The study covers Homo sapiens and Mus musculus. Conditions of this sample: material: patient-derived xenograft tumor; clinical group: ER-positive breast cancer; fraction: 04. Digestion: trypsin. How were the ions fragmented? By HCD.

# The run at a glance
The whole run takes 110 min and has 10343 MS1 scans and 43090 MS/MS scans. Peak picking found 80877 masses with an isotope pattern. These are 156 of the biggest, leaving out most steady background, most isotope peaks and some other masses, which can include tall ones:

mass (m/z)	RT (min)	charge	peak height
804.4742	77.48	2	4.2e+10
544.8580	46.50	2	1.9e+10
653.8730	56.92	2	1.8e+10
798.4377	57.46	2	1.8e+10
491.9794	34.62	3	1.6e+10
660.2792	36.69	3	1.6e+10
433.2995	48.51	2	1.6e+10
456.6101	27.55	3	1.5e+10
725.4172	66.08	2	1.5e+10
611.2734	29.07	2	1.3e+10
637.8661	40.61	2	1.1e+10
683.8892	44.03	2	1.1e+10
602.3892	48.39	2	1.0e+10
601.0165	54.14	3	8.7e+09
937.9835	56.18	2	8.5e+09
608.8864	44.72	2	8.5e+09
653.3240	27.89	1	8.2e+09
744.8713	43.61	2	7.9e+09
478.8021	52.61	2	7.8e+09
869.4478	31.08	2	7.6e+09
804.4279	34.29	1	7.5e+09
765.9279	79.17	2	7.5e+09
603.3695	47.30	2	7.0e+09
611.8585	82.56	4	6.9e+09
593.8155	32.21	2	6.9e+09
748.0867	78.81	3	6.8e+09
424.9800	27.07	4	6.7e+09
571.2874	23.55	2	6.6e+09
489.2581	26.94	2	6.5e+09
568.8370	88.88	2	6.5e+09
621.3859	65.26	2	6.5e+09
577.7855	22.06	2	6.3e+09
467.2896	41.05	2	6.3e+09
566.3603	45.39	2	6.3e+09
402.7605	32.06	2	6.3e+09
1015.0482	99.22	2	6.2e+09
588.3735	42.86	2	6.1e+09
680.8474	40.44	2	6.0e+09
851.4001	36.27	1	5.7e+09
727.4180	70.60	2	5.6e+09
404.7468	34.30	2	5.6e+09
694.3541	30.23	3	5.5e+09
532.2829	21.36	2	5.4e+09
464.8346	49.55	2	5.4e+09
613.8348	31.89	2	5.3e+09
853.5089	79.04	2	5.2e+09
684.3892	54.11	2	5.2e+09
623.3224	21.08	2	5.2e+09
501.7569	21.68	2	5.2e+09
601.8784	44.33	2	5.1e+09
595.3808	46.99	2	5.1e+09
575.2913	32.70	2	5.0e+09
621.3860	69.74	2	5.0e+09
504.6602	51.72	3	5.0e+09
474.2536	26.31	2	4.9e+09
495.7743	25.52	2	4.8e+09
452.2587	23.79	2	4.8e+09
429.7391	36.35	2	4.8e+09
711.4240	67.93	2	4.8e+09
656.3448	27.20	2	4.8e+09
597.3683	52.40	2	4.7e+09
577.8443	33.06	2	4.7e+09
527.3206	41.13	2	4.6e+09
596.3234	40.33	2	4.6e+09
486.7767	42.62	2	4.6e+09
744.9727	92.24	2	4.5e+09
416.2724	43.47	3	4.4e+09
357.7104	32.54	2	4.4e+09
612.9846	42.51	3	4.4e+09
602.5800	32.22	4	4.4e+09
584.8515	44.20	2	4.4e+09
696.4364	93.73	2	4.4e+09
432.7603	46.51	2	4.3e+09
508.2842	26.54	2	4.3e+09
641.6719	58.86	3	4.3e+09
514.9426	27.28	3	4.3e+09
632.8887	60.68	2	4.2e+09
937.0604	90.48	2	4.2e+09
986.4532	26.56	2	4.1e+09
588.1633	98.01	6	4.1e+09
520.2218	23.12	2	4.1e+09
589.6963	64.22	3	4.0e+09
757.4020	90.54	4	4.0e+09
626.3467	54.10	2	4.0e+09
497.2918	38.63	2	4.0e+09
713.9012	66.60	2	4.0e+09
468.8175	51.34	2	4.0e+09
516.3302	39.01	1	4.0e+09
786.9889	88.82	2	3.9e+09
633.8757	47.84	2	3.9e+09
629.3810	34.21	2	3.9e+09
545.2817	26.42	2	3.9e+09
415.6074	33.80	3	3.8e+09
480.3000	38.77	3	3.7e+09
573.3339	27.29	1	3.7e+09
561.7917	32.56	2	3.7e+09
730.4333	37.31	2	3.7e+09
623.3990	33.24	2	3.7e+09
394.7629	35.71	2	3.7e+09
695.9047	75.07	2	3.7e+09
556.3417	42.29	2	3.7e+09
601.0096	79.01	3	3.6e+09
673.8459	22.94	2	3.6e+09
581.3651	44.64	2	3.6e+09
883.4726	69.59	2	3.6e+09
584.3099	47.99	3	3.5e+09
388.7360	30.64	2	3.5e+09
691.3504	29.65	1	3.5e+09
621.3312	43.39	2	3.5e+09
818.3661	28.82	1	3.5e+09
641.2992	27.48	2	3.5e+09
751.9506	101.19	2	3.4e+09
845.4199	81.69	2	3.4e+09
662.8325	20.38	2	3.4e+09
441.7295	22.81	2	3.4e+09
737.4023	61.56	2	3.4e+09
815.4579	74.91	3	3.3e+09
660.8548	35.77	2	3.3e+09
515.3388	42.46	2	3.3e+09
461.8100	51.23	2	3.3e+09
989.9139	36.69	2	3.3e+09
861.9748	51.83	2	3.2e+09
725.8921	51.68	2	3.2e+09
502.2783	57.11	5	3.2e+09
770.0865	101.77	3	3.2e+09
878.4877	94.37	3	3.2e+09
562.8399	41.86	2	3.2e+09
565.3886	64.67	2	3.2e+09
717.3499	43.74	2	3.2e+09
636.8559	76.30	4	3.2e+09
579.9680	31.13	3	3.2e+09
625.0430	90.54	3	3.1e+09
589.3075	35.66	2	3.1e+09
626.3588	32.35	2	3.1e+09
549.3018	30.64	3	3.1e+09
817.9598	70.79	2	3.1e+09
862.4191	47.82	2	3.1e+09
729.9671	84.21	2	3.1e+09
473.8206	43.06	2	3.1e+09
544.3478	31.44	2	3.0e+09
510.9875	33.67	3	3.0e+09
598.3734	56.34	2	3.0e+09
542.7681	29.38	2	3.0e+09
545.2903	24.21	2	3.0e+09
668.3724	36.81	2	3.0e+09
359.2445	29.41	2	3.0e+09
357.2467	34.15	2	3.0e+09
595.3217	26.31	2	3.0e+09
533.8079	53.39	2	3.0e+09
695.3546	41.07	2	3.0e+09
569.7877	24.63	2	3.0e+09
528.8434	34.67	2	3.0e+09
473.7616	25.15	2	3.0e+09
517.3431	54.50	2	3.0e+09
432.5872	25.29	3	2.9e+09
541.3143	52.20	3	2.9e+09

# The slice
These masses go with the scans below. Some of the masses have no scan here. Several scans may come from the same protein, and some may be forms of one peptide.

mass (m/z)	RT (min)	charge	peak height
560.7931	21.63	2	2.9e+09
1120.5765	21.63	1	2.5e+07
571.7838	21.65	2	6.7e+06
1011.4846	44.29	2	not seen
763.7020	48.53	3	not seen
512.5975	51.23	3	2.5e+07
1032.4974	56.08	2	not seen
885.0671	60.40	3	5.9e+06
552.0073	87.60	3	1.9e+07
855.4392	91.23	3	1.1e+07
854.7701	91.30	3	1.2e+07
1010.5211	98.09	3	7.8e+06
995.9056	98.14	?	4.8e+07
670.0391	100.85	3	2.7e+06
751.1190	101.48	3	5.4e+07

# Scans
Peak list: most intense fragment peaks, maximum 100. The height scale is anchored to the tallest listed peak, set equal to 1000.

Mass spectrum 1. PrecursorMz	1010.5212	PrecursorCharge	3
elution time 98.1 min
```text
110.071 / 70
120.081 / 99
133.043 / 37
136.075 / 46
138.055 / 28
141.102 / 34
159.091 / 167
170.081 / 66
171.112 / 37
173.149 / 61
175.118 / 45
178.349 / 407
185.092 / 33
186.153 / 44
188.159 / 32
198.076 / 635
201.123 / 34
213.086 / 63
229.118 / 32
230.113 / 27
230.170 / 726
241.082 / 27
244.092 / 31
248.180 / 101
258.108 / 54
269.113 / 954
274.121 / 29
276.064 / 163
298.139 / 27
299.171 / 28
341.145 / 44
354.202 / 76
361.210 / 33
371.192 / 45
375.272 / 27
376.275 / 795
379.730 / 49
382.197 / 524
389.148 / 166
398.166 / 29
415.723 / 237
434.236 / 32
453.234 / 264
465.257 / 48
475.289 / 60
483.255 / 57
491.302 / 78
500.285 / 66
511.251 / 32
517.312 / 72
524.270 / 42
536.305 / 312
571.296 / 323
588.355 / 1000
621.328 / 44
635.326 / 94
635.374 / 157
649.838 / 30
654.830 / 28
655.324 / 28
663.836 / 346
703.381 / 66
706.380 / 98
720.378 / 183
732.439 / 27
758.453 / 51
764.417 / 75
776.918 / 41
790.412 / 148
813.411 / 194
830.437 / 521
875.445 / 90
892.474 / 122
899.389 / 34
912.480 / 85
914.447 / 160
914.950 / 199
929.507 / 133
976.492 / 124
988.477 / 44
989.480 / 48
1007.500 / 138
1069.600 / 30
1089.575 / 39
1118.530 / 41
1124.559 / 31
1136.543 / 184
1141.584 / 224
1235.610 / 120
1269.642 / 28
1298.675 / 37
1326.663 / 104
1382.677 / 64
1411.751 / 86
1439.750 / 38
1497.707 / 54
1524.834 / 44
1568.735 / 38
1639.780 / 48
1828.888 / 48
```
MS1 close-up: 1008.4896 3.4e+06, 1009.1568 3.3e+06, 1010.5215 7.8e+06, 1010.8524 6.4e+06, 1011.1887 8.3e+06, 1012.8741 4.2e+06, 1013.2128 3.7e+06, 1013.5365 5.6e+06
Top hit: [+229.1629]-MRPTDVPDQGLLC[+57.0215]DLLWSDPDK[+229.1629] (confidence 99%)
Protein: Serine/threonine-protein phosphatase PP1-alpha catalytic subunit (PPP1CA, P62136, Homo sapiens) (or a close relative)
Explained peaks:
588.355,y3
376.275,y1
230.170,cleaved tag
830.437,b5
663.836,b10++
571.296,b8++
415.723,b5++
1141.584,b8
914.950,b14++ isotope
813.411,b5-NH3
720.378,b11++
159.091,imm(W)
389.148,LC[+57.0215]D internal
276.064,C[+57.0215]D internal
914.447,b14++
790.412,y5
929.507,b6
976.492,y6
1326.663,b10
635.326,b9++
1411.751,a11
912.480,b6-NH3
491.302,y2
517.312,b2
703.381,y4
500.285,b2-NH3
213.086,PD internal
465.257,b6++
341.145,PDQ internal
776.918,b12++
1089.575,y7
1439.750,b11
171.112,GL internal
1298.675,a10
133.043,imm(C(cam))
201.123,DL-CO internal
361.210,b1
185.092,PD-CO internal
511.251,PDQGL internal
229.118,DL internal
244.092,DQ internal
1124.559,b8-NH3
398.166,PDQG internal
274.121,LC[+57.0215] internal
655.324,b10-NH3++
654.830,b10-H2O++
1269.642,b9
299.171,b3-NH3++

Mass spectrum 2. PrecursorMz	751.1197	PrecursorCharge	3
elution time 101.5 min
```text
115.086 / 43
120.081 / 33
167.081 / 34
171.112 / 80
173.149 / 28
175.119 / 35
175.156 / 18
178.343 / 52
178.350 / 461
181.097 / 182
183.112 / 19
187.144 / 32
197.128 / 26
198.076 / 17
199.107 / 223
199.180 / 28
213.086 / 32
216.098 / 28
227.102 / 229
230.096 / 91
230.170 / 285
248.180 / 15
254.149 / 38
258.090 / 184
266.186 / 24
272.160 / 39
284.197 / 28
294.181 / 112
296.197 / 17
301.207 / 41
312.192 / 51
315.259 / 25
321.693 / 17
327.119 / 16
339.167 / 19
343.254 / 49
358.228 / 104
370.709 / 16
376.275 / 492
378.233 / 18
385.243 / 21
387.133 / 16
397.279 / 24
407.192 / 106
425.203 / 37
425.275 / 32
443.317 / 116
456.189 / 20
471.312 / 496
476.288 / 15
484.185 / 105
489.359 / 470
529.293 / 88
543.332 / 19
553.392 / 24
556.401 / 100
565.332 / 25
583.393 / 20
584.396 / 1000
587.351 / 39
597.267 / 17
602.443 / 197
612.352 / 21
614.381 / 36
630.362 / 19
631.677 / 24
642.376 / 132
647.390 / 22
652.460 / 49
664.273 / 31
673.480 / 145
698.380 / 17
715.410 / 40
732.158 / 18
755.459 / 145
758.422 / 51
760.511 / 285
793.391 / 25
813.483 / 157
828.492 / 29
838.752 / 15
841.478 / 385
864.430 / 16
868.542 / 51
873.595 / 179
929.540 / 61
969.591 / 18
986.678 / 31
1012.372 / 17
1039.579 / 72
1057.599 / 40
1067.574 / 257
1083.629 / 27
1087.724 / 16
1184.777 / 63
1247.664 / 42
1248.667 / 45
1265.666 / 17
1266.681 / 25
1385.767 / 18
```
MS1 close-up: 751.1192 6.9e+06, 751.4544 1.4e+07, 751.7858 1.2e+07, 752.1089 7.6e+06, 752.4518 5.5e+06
Top hit: [+229.1629]-AGLLPC[+57.0215]PEPTIISAILK[+229.1629] (confidence 99%)
Protein: Centrosomal protein of 97 kDa (CEP97, Q8IW35, Homo sapiens)
Explained peaks:
584.396,b4
471.312,b3
376.275,y1
489.359,y2
841.478,b6
230.170,cleaved tag
760.511,y5
1067.574,b8
227.102,PE internal
199.107,PT internal
602.443,y3
258.090,PC[+57.0215] internal
181.097,PT-H2O internal
873.595,y6
813.483,a6
673.480,y4
443.317,a3
294.181,PTI-H2O internal
484.185,PC[+57.0215]PE internal
358.228,b2
556.401,a4
230.096,PC[+57.0215]-CO internal
171.112,GL internal
1039.579,a8
1184.777,y9
312.192,PTI internal
1248.667,b10-H2O isotope
1247.664,b10-H2O
301.207,b1
272.160,ISA internal
254.149,ISA-H2O internal
425.203,PEPT internal
425.275,PTII internal
986.678,y7
284.197,GLL internal
1266.681,b10 isotope
385.243,IISA internal
1265.666,b10
387.133,C[+57.0215]PE internal
1087.724,y8
Probably co-isolated: [+229.1629]-GQNLLLTNLQTIQGILER (3+), giving y1 175.119, b3 529.293, y5 587.351, b4 642.376, y6 715.410, b5 755.459, y7 828.492, b6 868.542, y8 929.540, b7 969.591, y9 1057.599, b8 1083.629, y12 1385.767

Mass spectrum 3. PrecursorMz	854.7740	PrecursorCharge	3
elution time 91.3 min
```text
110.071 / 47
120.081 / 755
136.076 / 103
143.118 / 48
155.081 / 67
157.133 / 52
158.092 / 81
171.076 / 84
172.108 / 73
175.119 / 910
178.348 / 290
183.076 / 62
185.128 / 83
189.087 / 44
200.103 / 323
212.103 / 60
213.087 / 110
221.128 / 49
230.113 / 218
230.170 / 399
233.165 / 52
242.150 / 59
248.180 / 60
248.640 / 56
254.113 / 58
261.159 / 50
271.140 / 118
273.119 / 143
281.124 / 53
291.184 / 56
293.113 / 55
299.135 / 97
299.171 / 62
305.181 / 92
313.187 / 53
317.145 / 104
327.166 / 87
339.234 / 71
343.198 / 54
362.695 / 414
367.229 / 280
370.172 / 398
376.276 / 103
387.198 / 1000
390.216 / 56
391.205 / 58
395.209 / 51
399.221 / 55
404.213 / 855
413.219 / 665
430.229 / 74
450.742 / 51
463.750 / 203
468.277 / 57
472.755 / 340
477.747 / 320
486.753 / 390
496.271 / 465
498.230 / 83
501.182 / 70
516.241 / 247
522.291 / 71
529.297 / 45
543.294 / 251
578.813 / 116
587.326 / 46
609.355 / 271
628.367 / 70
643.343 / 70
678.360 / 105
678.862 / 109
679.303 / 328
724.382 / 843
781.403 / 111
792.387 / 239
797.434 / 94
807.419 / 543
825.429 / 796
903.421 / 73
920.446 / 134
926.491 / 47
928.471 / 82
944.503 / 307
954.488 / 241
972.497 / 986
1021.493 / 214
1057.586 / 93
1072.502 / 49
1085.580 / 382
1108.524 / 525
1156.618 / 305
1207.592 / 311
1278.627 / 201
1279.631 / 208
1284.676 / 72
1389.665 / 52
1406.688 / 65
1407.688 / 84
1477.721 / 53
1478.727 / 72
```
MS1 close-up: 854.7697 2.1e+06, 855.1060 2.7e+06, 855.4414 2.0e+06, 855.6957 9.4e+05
Top hit: [+229.1629]-HELDTFLAQAVSTQLYEPDR (confidence 99%)
Protein: Constitutive coactivator of PPAR-gamma-like protein 2 (FAM120C, Q9NX05, Homo sapiens)
Explained peaks:
387.198,y3
972.497,b6
175.119,y1
404.213,b5-H2O++
724.382,b4
825.429,b5
120.081,imm(F)
413.219,b5++
807.419,b5-H2O
1108.524,y9
496.271,b2
362.695,b4++
230.170,cleaved tag
370.172,y3-NH3
486.753,b6++
1085.580,b7
679.303,y5
200.103,AQ internal
477.747,b6-H2O++
1207.592,y10
944.503,a6
1156.618,b8
367.229,b1
609.355,b3
543.294,b7++
516.241,y4
954.488,b6-H2O
792.387,y6
230.113,TQ internal
1021.493,y8
1279.631,y11 isotope
1278.627,y11
273.119,y2-NH3
920.446,y7
271.140,AQA internal
578.813,b8++
213.087,PD internal
678.862,b10++ isotope
678.360,b10++
317.145,STQ internal
136.076,imm(Y)
299.135,STQ-H2O internal
797.434,a5
1057.586,a7
305.181,b3++
171.076,ST-H2O internal
1407.688,y12 isotope
498.230,y4-H2O
185.128,LA internal
158.092,y1-NH3
430.229,STQL internal
172.108,AQ-CO internal
903.421,y7-NH3
1478.727,y13 isotope
1284.676,b9
339.234,a1
1406.688,y12
299.171,QAV internal
212.103,TQ-H2O internal
242.150,QL internal
468.277,a2
248.640,b2++
293.113,YE internal
343.198,TQL internal
1477.721,y13
313.187,LAQ internal
1389.665,y12-NH3
233.165,FL-CO internal
157.133,LA-CO internal
261.159,FL internal
110.071,imm(H)
189.087,ST internal

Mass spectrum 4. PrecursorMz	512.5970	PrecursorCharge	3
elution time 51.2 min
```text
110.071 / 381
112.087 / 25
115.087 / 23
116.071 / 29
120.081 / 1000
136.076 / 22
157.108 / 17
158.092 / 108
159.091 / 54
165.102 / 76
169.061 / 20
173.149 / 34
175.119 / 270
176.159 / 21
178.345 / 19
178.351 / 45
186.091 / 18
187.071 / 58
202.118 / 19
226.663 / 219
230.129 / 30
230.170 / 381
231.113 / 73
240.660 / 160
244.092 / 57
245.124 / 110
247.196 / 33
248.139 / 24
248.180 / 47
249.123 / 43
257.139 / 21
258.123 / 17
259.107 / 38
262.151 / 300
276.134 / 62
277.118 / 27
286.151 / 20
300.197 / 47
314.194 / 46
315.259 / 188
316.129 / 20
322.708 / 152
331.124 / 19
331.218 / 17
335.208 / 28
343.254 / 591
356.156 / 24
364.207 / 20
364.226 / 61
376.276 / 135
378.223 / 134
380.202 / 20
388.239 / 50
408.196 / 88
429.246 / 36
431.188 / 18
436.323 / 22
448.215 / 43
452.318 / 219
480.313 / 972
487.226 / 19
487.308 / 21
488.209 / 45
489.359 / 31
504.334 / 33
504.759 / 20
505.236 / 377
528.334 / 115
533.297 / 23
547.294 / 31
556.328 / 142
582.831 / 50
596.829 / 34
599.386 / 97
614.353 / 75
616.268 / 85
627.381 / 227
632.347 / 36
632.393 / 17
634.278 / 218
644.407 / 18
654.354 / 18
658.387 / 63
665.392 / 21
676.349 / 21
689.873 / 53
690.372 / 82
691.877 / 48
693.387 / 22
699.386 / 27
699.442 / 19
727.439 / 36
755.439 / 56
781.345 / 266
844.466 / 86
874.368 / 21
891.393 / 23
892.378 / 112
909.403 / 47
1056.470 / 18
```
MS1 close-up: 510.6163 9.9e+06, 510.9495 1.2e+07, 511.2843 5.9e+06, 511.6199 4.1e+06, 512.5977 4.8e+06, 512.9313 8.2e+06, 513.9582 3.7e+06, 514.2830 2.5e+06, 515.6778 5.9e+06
Top hit: [+229.1629]-LHFQFEGGESR (confidence 99%)
Protein: Poly(ADP-ribose) glycohydrolase (PARG, Q86W56, Homo sapiens)
Explained peaks:
120.081,imm(F)
480.313,b2
343.254,b1
230.170,cleaved tag
110.071,imm(H)
505.236,y5
262.151,y2
175.119,y1
781.345,y7
627.381,b3
452.318,a2
634.278,y6
315.259,a1
240.660,b2++
378.223,b4++
892.378,y8-NH3
245.124,y2-NH3
158.092,y1-NH3
599.386,a3
616.268,y6-H2O
276.134,FQ internal
187.071,EG internal
244.092,EGG internal
755.439,b4
909.403,y8
314.194,b3++
488.209,y5-NH3
249.123,FE-CO internal
448.215,y4
259.107,FE-H2O internal
727.439,a4
277.118,FE internal
112.087,imm(R-NH3)
248.139,FQ-CO internal
891.393,y8-H2O
169.061,EG-H2O internal
331.124,GGES internal
487.226,y5-H2O
1056.470,y9
431.188,y4-NH3
157.108,y1-H2O

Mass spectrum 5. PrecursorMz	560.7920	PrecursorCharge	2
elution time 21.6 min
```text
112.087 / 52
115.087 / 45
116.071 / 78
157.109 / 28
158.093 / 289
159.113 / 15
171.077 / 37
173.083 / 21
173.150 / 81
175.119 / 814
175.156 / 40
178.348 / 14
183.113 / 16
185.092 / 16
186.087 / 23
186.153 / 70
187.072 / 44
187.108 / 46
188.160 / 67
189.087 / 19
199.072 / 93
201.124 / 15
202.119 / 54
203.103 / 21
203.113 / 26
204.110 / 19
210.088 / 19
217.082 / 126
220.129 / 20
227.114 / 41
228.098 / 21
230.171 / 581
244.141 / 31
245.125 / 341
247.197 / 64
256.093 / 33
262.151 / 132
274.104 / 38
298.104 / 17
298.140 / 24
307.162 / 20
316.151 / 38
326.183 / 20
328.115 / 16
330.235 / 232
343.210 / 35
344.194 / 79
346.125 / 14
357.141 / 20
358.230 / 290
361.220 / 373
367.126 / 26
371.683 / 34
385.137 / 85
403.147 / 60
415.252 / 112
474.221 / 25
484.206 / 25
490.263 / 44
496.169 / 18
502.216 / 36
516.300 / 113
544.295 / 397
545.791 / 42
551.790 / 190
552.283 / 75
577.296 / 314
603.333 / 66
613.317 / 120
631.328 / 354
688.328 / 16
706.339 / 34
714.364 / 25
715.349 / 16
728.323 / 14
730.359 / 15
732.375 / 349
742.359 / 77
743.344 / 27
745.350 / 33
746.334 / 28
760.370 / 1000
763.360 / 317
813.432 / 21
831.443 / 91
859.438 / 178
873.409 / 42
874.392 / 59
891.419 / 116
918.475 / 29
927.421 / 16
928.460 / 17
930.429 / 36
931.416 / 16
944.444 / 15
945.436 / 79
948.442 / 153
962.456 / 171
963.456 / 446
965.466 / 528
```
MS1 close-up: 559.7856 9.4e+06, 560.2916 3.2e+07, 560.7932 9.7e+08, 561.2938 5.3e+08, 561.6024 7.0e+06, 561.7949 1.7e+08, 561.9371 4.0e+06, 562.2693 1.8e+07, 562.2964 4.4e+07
Top hit: [+229.1629]-QGESEVSR (confidence 99%)
Protein: Cytoskeleton-associated protein 4 (CKAP4, Q07065, Homo sapiens)
Explained peaks:
760.370,b5
175.119,y1
230.171,cleaved tag
544.295,b3
361.220,y3
631.328,b4
732.375,a5
245.125,y2-NH3
763.360,y7
577.296,y5
358.230,b1
158.093,y1-NH3
330.235,a1
551.790,prec-H2O++
859.438,b6
262.151,y2
217.082,ES internal
613.317,b4-H2O
516.300,a3
415.252,b2
199.072,ES-H2O internal
831.443,a6
344.194,y3-NH3
742.359,b5-H2O
552.283,prec-NH3++
603.333,a4
403.147,GESE internal
112.087,imm(R-NH3)
187.108,VS internal
187.072,GE internal
490.263,y4
316.151,SEV internal
274.104,GES internal
343.210,y3-H2O
706.339,y6
745.350,y7-H2O
256.093,GES-H2O internal
244.141,y2-H2O
746.334,y7-NH3
157.109,y1-H2O
743.344,b5-NH3
298.140,SEV-H2O internal
189.087,ES-CO internal
928.460,b7-H2O
328.115,ESE-H2O internal
688.328,y6-H2O
159.113,VS-CO internal
346.125,ESE internal

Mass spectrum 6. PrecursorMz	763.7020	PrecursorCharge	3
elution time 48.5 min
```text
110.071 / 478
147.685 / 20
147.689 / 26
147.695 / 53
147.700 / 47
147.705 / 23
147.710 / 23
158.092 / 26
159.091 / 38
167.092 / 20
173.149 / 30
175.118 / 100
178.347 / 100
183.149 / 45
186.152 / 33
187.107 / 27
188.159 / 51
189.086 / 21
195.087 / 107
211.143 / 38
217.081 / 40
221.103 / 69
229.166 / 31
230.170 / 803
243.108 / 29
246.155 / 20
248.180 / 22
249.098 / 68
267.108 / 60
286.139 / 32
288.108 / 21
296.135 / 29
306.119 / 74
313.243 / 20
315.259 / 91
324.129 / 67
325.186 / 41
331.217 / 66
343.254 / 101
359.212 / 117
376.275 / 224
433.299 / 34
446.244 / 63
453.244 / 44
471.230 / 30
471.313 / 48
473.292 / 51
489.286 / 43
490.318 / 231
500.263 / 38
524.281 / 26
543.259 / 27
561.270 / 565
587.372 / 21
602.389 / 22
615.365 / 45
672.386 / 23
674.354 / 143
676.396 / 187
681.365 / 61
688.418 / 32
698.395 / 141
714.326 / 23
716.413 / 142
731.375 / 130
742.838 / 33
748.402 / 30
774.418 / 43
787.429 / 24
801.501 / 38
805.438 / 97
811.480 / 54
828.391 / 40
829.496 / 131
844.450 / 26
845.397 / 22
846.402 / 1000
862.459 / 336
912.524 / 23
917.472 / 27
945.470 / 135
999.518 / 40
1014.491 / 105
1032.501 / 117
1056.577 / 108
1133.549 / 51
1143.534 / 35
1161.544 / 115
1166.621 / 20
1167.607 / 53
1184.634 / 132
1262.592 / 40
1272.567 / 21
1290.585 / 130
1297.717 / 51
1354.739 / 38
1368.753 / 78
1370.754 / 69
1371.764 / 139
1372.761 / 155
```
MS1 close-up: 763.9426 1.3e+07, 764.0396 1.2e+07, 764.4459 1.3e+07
Top hit: [+229.1629]-ESDLGDVSEEHGEWNK[+229.1629] (confidence 99%)
Protein: Centrosomal protein of 97 kDa (CEP97, Q8IW35, Homo sapiens)
Explained peaks:
846.402,b6
230.170,cleaved tag
561.270,b3
110.071,imm(H)
862.459,y5
490.318,y2
376.275,y1
676.396,y3
674.354,b4
945.470,b7
731.375,b5
1290.585,b10
1032.501,b8
359.212,b1
1161.544,b9
195.087,HG internal
1014.491,b8-H2O
805.438,y4
306.119,EHG-H2O internal
249.098,EH-H2O internal
324.129,EHG internal
331.217,a1
446.244,b2
267.108,EH internal
473.292,y2-NH3
1133.549,a9
217.081,SE internal
1262.592,a10
999.518,y6
828.391,b6-H2O
159.091,imm(W)
500.263,y6++
1143.534,b9-H2O
742.838,b12++
286.139,DLG internal
187.107,VS internal
543.259,b3-H2O
917.472,a7
844.450,y5-H2O
787.429,y4-H2O
714.326,b11++
1272.567,b10-H2O
189.086,SE-CO internal
167.092,HG-CO internal

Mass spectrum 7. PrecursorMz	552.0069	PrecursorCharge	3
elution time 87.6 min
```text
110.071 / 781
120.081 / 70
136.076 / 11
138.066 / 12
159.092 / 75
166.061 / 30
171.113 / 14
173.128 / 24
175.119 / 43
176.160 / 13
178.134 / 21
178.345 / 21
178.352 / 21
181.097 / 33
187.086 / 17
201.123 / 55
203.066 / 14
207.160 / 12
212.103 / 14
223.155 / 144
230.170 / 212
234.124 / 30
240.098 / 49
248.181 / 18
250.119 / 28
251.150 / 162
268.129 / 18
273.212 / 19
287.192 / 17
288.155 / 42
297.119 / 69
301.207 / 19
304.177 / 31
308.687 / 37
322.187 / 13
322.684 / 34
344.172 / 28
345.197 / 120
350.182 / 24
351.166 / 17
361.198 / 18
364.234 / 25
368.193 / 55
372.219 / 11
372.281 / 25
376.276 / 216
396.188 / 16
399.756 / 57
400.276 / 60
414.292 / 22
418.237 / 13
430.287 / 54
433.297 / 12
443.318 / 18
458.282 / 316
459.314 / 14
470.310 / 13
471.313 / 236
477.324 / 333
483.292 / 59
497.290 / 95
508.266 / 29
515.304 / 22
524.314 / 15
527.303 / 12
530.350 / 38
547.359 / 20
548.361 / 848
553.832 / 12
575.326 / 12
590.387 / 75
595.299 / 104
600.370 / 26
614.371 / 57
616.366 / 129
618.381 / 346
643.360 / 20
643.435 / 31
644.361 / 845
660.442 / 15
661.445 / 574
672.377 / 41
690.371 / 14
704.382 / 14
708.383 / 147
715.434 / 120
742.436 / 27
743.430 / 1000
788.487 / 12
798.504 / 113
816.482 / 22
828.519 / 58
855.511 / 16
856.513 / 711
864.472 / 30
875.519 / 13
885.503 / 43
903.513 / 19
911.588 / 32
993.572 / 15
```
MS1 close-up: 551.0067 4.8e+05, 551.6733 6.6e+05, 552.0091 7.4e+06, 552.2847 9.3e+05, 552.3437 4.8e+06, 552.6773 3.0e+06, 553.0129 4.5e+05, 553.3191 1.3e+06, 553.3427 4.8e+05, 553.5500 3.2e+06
Top hit: [+229.1629]-DLWVLHLATK[+229.1629] (confidence 99%)
Protein: Kelch domain-containing protein 4 (Klhdc4, Q921I2, Mus musculus)
Explained peaks:
743.430,b4
548.361,y3
644.361,b3
110.071,imm(H)
856.513,b5
661.445,y4
477.324,y2
458.282,b2
376.276,y1
230.170,cleaved tag
251.150,LH internal
223.155,LH-CO internal
616.366,a3
715.434,a4
345.197,b1
798.504,y5
497.290,b6++
159.092,imm(W)
828.519,a5
399.756,y5++
430.287,a2
530.350,y3-H2O
911.588,y6
643.435,y4-H2O
364.234,LHL internal
993.572,b6
459.314,y2-H2O
322.187,HLA internal
553.832,b7++

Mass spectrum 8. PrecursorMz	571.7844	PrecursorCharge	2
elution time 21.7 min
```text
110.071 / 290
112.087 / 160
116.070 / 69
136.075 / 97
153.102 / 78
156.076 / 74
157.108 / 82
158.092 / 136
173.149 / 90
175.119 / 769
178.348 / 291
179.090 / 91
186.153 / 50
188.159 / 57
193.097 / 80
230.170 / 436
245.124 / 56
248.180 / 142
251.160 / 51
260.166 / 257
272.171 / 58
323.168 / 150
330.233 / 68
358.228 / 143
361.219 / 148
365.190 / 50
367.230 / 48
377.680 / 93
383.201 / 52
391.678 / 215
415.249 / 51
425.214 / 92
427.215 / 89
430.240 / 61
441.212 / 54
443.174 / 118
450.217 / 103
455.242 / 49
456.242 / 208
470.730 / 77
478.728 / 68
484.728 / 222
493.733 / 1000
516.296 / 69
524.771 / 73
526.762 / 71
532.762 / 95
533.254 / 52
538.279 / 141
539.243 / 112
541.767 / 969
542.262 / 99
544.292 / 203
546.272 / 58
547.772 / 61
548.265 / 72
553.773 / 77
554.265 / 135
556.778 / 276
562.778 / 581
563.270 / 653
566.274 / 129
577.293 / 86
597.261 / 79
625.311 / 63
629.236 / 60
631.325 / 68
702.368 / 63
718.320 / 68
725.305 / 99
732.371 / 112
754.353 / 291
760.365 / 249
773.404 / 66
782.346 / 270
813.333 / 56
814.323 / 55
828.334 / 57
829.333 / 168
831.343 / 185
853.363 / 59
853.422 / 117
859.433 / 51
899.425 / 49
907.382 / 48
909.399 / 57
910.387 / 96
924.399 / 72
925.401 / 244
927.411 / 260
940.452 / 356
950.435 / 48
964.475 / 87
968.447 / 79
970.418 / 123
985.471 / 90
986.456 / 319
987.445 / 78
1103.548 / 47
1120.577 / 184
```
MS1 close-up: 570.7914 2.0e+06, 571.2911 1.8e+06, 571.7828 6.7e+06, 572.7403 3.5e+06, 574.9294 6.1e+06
Against scan 5, this peptide measures about 21.98 Da heavier. Shared peaks include scan 5's b1, b2, b3, b4, y1 and y3. Shifted by that mass: that scan's b5 to 782.346.
Top hit: [+229.1629]-QGESEVSR + a sodium ion in place of a proton (+21.982 Da) (site open) (confidence 90%)
Protein: Cytoskeleton-associated protein 4 (CKAP4, Q07065, Homo sapiens)
Explained peaks:
175.119,y1
563.270,prec-NH3++
562.778,prec-H2O++
230.170,cleaved tag
940.452,a7
754.353,a5
782.346,b5
544.292,b3
112.087,imm(R-NH3)
361.219,y3
358.228,b1
158.092,y1-NH3
157.108,y1-H2O
968.447,b7
516.296,a3
631.325,b4
330.233,a1
245.124,y2-NH3
415.249,b2
950.435,b7-H2O

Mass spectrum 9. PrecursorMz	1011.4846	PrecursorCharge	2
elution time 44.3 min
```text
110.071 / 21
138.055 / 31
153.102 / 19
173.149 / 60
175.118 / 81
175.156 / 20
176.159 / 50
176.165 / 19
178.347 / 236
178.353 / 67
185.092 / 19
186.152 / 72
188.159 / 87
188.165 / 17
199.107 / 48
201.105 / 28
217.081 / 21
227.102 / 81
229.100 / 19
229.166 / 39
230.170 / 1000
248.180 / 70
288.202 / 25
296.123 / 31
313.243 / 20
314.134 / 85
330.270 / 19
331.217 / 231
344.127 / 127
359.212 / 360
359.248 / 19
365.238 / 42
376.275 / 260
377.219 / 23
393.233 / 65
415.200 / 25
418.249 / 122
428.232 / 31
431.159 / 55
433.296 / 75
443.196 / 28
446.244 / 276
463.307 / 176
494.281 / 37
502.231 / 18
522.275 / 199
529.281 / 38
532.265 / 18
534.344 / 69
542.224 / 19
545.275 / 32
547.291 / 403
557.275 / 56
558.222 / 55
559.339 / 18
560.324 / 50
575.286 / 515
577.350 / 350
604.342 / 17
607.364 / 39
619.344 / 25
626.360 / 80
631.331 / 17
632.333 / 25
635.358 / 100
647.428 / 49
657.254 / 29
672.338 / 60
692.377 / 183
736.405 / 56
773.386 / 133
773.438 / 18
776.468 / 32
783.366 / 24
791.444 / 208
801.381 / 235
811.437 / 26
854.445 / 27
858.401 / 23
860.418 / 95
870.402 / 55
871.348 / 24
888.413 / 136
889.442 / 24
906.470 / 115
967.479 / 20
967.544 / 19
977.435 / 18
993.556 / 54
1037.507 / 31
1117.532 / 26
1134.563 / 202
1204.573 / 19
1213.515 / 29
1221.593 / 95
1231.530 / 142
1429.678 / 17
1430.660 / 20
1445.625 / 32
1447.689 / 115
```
Top hit: [+229.1629]-ESEPESPMDVDNSK[+229.1629] (confidence 99%)
Protein: Poly(ADP-ribose) glycohydrolase (PARG, Q86W56, Homo sapiens)
Explained peaks:
230.170,cleaved tag
575.286,b3
547.291,a3
359.212,b1
577.350,y3
446.244,b2
376.275,y1
801.381,b5
331.217,a1
791.444,y5
1134.563,y8
692.377,y4
463.307,y2
1231.530,b9
888.413,b6
773.386,a5
344.127,PMD internal
418.249,a2
1447.689,y11
906.470,y6
860.418,a6
1221.593,y9
314.134,SEP internal
227.102,EP internal
672.338,b4
557.275,b3-H2O
558.222,PMDVD internal
870.402,b6-H2O
431.159,SPMD internal
560.324,y3-NH3
199.107,EP-CO internal
1445.625,b11
296.123,SEP-H2O internal
428.232,b2-H2O
1037.507,y7
657.254,PESPMD internal
1213.515,b9-H2O
443.196,PMDV internal
201.105,PM-CO internal
1117.532,y8-NH3
783.366,b5-H2O
889.442,y6-NH3
217.081,SE internal
1430.660,y11-NH3
229.100,PM internal
542.224,PESPM internal
359.248,y1-NH3
1204.573,y9-NH3
185.092,SP internal
773.438,y5-H2O
559.339,y3-H2O
1429.678,y11-H2O

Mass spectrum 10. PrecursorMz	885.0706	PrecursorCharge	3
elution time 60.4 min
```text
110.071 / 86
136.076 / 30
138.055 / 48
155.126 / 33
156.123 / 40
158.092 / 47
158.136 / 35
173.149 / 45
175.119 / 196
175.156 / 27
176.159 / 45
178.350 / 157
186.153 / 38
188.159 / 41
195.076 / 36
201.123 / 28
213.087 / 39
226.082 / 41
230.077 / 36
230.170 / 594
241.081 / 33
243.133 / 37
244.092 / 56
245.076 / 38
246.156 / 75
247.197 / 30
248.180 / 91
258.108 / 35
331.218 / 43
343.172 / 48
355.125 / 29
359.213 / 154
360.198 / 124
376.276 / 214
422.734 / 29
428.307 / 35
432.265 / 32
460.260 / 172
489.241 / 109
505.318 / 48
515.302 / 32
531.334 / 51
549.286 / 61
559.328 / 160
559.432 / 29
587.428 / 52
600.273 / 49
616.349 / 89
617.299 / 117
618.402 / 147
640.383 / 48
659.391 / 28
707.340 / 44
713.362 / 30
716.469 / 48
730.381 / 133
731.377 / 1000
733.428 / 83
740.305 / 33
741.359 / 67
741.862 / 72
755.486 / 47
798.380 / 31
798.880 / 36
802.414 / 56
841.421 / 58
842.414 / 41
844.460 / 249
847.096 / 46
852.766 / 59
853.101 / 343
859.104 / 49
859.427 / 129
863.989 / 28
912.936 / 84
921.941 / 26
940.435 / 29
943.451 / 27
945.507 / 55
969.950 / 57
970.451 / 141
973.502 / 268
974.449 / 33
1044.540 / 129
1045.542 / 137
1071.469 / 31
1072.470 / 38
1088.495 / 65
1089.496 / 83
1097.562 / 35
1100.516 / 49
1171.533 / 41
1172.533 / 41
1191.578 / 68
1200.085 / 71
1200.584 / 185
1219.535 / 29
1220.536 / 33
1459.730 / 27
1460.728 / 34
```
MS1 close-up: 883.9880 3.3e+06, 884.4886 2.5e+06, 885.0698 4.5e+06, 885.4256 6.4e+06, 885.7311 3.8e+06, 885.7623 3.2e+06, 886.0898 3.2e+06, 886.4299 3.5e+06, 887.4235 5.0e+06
Top hit: [+229.1629]-ETVGDLEAM[+15.9949]NEMNDELQENAR (confidence 98%)
Protein: Dynactin subunit 1 (DCTN1, Q14203, Homo sapiens)
Explained peaks:
731.377,b5
230.170,cleaved tag
973.502,b7
844.460,b6
175.119,y1
460.260,b2
559.328,b3
359.213,b1
1045.542,b8 isotope
730.381,y6
1044.540,b8
859.427,y7
360.198,y3
617.299,y5
489.241,y4
616.349,b4
1089.496,y9 isotope
246.156,y2
1191.578,b9
1088.495,y9
841.421,y7-H2O
244.092,NE internal
945.507,a7
531.334,a3
600.273,y5-NH3
343.172,y3-NH3
158.092,y1-NH3
331.218,a1
226.082,NE-H2O internal
245.076,DE internal
1072.470,y9-NH3 isotope
243.133,LE internal
230.077,ND internal
258.108,QE internal
974.449,y8
1220.536,y10 isotope
432.265,a2
1071.469,y9-NH3
713.362,b5-H2O
1219.535,y10
201.123,TV internal

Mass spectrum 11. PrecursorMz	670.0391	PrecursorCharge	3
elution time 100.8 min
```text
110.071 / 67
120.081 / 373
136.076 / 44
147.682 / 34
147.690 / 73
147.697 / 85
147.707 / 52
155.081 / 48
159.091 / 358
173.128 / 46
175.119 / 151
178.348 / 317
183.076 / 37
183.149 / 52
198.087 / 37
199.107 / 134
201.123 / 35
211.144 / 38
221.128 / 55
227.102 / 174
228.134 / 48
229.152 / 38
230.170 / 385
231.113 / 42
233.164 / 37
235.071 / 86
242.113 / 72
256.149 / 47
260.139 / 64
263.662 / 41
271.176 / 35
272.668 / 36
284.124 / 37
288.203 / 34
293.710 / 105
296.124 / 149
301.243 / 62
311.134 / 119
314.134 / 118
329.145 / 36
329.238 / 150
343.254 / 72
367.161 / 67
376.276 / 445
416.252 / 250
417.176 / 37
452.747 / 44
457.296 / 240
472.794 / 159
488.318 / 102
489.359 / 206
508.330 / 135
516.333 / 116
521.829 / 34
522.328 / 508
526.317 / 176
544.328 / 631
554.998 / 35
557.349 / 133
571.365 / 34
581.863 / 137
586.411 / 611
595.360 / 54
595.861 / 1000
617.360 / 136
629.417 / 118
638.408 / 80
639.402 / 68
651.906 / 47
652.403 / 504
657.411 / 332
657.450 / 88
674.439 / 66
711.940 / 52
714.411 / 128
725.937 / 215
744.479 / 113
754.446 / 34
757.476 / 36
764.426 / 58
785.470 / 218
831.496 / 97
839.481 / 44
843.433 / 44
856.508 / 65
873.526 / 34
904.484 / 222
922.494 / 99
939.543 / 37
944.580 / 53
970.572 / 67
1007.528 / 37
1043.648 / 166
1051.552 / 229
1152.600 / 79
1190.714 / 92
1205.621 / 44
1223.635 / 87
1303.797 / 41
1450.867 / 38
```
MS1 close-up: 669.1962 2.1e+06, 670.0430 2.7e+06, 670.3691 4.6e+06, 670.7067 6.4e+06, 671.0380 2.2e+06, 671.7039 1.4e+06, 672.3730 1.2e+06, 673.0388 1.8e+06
Top hit: [+229.1629]-VQSLQATFGT[-18.0106]FESILR (confidence 60%); or [+229.1629]-VQSLQATFGT[-18.0106]FESLLR (confidence 25%)
Protein: Cytoskeleton-associated protein 4 (CKAP4, Q07065, Homo sapiens)
Explained peaks under the best match:
544.328,b3
230.170,cleaved tag
120.081,imm(F)
657.411,b4
457.296,b2
1051.552,y9
904.484,y8
785.470,b5
526.317,b3-H2O
175.119,y1
329.238,b1
617.360,y5
629.417,a4
516.333,a3
488.318,y4
1223.635,y11
1152.600,y10
639.402,b4-H2O
856.508,b6
301.243,a1
764.426,y6
839.481,b6-NH3
452.747,y8++
1205.621,y11-H2O
417.176,GT[-18.0106]FE internal
939.543,b7-H2O
757.476,a5
271.176,y2-NH3
288.203,y2

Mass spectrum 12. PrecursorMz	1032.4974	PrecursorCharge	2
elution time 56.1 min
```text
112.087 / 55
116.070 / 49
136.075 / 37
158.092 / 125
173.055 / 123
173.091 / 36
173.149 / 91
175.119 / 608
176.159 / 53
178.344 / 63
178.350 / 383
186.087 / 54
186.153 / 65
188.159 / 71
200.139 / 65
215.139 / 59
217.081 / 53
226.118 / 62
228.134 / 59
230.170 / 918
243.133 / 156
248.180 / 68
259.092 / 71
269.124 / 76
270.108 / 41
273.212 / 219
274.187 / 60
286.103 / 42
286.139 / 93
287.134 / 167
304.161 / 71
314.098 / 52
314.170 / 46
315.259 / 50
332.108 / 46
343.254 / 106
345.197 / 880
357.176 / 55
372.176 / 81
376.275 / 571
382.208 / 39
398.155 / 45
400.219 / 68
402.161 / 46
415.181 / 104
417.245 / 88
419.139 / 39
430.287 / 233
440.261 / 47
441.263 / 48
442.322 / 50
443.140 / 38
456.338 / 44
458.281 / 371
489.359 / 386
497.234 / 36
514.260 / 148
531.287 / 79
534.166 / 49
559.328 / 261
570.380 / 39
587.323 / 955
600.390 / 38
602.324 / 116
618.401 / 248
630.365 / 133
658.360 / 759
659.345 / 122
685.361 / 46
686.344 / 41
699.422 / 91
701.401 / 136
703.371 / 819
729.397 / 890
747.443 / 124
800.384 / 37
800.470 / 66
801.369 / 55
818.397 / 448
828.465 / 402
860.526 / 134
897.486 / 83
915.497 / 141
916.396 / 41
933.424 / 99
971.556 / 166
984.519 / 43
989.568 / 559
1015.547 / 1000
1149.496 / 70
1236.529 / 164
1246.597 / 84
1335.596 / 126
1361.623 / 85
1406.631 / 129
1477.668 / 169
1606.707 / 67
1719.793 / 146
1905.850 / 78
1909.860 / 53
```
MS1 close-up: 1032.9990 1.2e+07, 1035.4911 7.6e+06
Top hit: [+229.1629]-DLEAAVSSEDDTANLER (confidence 99%)
Protein: Immunity-related GTPase family M protein 3 (Igtp, Q9DCE9, Mus musculus)
Explained peaks:
587.323,b3
230.170,cleaved tag
729.397,b5
345.197,b1
703.371,y6
658.360,b4
175.119,y1
818.397,y7
828.465,b6
458.281,b2
559.328,a3
430.287,a2
1477.668,y14
287.134,y2-NH3
1236.529,y11
243.133,LE internal
514.260,y4-NH3
1719.793,y16
915.497,b7
701.401,a5
630.365,a4
1406.631,y13
1335.596,y12
158.092,y1-NH3
602.324,y5
933.424,y8
417.245,y3
1361.623,b11
1246.597,b10
897.486,b7-H2O
531.287,y4
304.161,y2
1149.496,y10
400.219,y3-NH3
1606.707,y15
800.470,a6
200.139,NL-CO internal
215.139,LE-CO internal
228.134,NL internal
112.087,imm(R-NH3)
357.176,NLE internal
801.369,y7-NH3
186.087,AN internal
217.081,SE internal
314.098,SED-H2O internal
314.170,LEA internal
332.108,SED internal
402.161,DTAN internal
685.361,y6-H2O
984.519,b8-H2O
916.396,y8-NH3
686.344,y6-NH3
419.139,SSED internal
800.384,y7-H2O
173.091,TA internal

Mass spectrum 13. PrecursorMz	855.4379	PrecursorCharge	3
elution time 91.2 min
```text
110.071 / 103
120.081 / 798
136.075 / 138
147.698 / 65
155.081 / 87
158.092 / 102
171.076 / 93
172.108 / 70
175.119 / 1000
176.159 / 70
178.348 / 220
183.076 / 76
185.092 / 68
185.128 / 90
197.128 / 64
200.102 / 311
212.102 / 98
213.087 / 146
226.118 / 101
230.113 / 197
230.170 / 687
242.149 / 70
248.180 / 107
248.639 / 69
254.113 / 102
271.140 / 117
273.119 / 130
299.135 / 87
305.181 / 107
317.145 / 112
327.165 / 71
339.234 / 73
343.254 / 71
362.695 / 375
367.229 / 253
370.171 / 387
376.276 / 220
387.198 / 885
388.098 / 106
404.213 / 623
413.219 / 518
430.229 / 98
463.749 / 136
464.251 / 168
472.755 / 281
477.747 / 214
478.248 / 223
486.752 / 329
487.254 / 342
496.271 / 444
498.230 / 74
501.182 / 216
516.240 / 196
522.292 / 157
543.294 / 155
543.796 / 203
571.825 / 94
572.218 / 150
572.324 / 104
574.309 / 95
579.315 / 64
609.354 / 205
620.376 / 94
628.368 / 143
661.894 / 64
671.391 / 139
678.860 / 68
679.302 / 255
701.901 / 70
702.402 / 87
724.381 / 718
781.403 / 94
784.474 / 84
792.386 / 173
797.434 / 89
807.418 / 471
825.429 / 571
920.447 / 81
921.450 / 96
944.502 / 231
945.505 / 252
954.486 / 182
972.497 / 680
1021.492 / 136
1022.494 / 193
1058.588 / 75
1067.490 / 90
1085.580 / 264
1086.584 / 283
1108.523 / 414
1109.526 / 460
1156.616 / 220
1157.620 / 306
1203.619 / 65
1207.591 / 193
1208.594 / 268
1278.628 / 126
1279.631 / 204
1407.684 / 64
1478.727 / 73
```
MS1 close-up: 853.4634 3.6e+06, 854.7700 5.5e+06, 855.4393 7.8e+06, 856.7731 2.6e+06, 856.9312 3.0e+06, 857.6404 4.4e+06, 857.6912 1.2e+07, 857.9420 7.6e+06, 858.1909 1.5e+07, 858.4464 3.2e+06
Top hit: [+229.1629]-HELDTFLAQAVSTQLYEPDR selected as M+2 (confidence 75%); or [+229.1629]-HELDTFLAQ[+0.9840]AVSTQLYEPDR selected as M+1 (confidence 25%)
Protein: Constitutive coactivator of PPAR-gamma-like protein 2 (FAM120C, Q9NX05, Homo sapiens)
Explained peaks under the best match:
175.119,y1
387.198,y3
120.081,imm(F)
724.381,b4
230.170,cleaved tag
972.497,b6
404.213,b5-H2O++
825.429,b5
413.219,b5++
807.418,b5-H2O
1109.526,y9 isotope
496.271,b2
1108.523,y9
370.171,y3-NH3
362.695,b4++
487.254,b6++ isotope
486.752,b6++
200.102,AQ internal
1157.620,b8 isotope
1086.584,b7 isotope
1208.594,y10 isotope
1085.580,b7
679.302,y5
367.229,b1
945.505,a6 isotope
944.502,a6
478.248,b6-H2O++ isotope
1156.616,b8
477.747,b6-H2O++
609.354,b3
1279.631,y11 isotope
543.796,b7++ isotope
230.113,TQ internal
516.240,y4
1207.591,y10
1022.494,y8 isotope
954.486,b6-H2O
792.386,y6
543.294,b7++
213.087,PD internal
136.075,imm(Y)
1021.492,y8
273.119,y2-NH3
1278.628,y11
271.140,AQA internal
317.145,STQ internal
305.181,b3++
110.071,imm(H)
158.092,y1-NH3
212.102,TQ-H2O internal
430.229,STQL internal
921.450,y7 isotope
185.128,LA internal
797.434,a5
299.135,STQ-H2O internal
920.447,y7
498.230,y4-H2O
339.234,a1
172.108,AQ-CO internal
242.149,QL internal
248.639,b2++
185.092,PD-CO internal

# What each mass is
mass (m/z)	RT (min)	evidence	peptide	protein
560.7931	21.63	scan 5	[+229.1629]-QGESEVSR	CKAP4
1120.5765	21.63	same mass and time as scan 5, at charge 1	[+229.1629]-QGESEVSR	CKAP4
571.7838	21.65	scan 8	[+229.1629]-QGESEVSR with a sodium ion in place of a proton (+21.982 Da); the site is not settled	CKAP4
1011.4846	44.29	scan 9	[+229.1629]-ESEPESPMDVDNSK[+229.1629]	PARG
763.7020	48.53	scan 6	[+229.1629]-ESDLGDVSEEHGEWNK[+229.1629]	CEP97
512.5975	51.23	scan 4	[+229.1629]-LHFQFEGGESR	PARG
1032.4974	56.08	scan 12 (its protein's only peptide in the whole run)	[+229.1629]-DLEAAVSSEDDTANLER	Igtp (rests on one peptide)
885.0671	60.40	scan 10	[+229.1629]-ETVGDLEAM[+15.9949]NEMNDELQENAR	DCTN1
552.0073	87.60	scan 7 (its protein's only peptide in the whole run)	[+229.1629]-DLWVLHLATK[+229.1629]	Klhdc4 (rests on one peptide)
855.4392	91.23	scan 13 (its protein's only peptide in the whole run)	[+229.1629]-HELDTFLAQAVSTQLYEPDR selected as M+2 (uncertain)	FAM120C (rests on one peptide)
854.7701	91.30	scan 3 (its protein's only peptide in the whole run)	[+229.1629]-HELDTFLAQAVSTQLYEPDR	FAM120C (rests on one peptide)
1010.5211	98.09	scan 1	[+229.1629]-MRPTDVPDQGLLC[+57.0215]DLLWSDPDK[+229.1629]	PPP1CA (or a close relative)
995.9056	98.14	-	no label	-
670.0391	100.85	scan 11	[+229.1629]-VQSLQATFGT[-18.0106]FESILR (I or L uncertain)	CKAP4
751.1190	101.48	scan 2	[+229.1629]-AGLLPC[+57.0215]PEPTIISAILK[+229.1629]	CEP97

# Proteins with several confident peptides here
- Scans 2 and 6: 2 peptides of Centrosomal protein of 97 kDa (CEP97, Q8IW35, Homo sapiens). These scans cover residues 479-495 and 745-760 of its 865 residues.
- Scans 4 and 9: 2 peptides of Poly(ADP-ribose) glycohydrolase (PARG, Q86W56, Homo sapiens). These scans cover residues 297-310 and 366-376 of its 976 residues.
- Scans 5, 8 and 11: 2 peptides of Cytoskeleton-associated protein 4 (CKAP4, Q07065, Homo sapiens). These scans cover residues 162-177 and 192-199 of its 602 residues.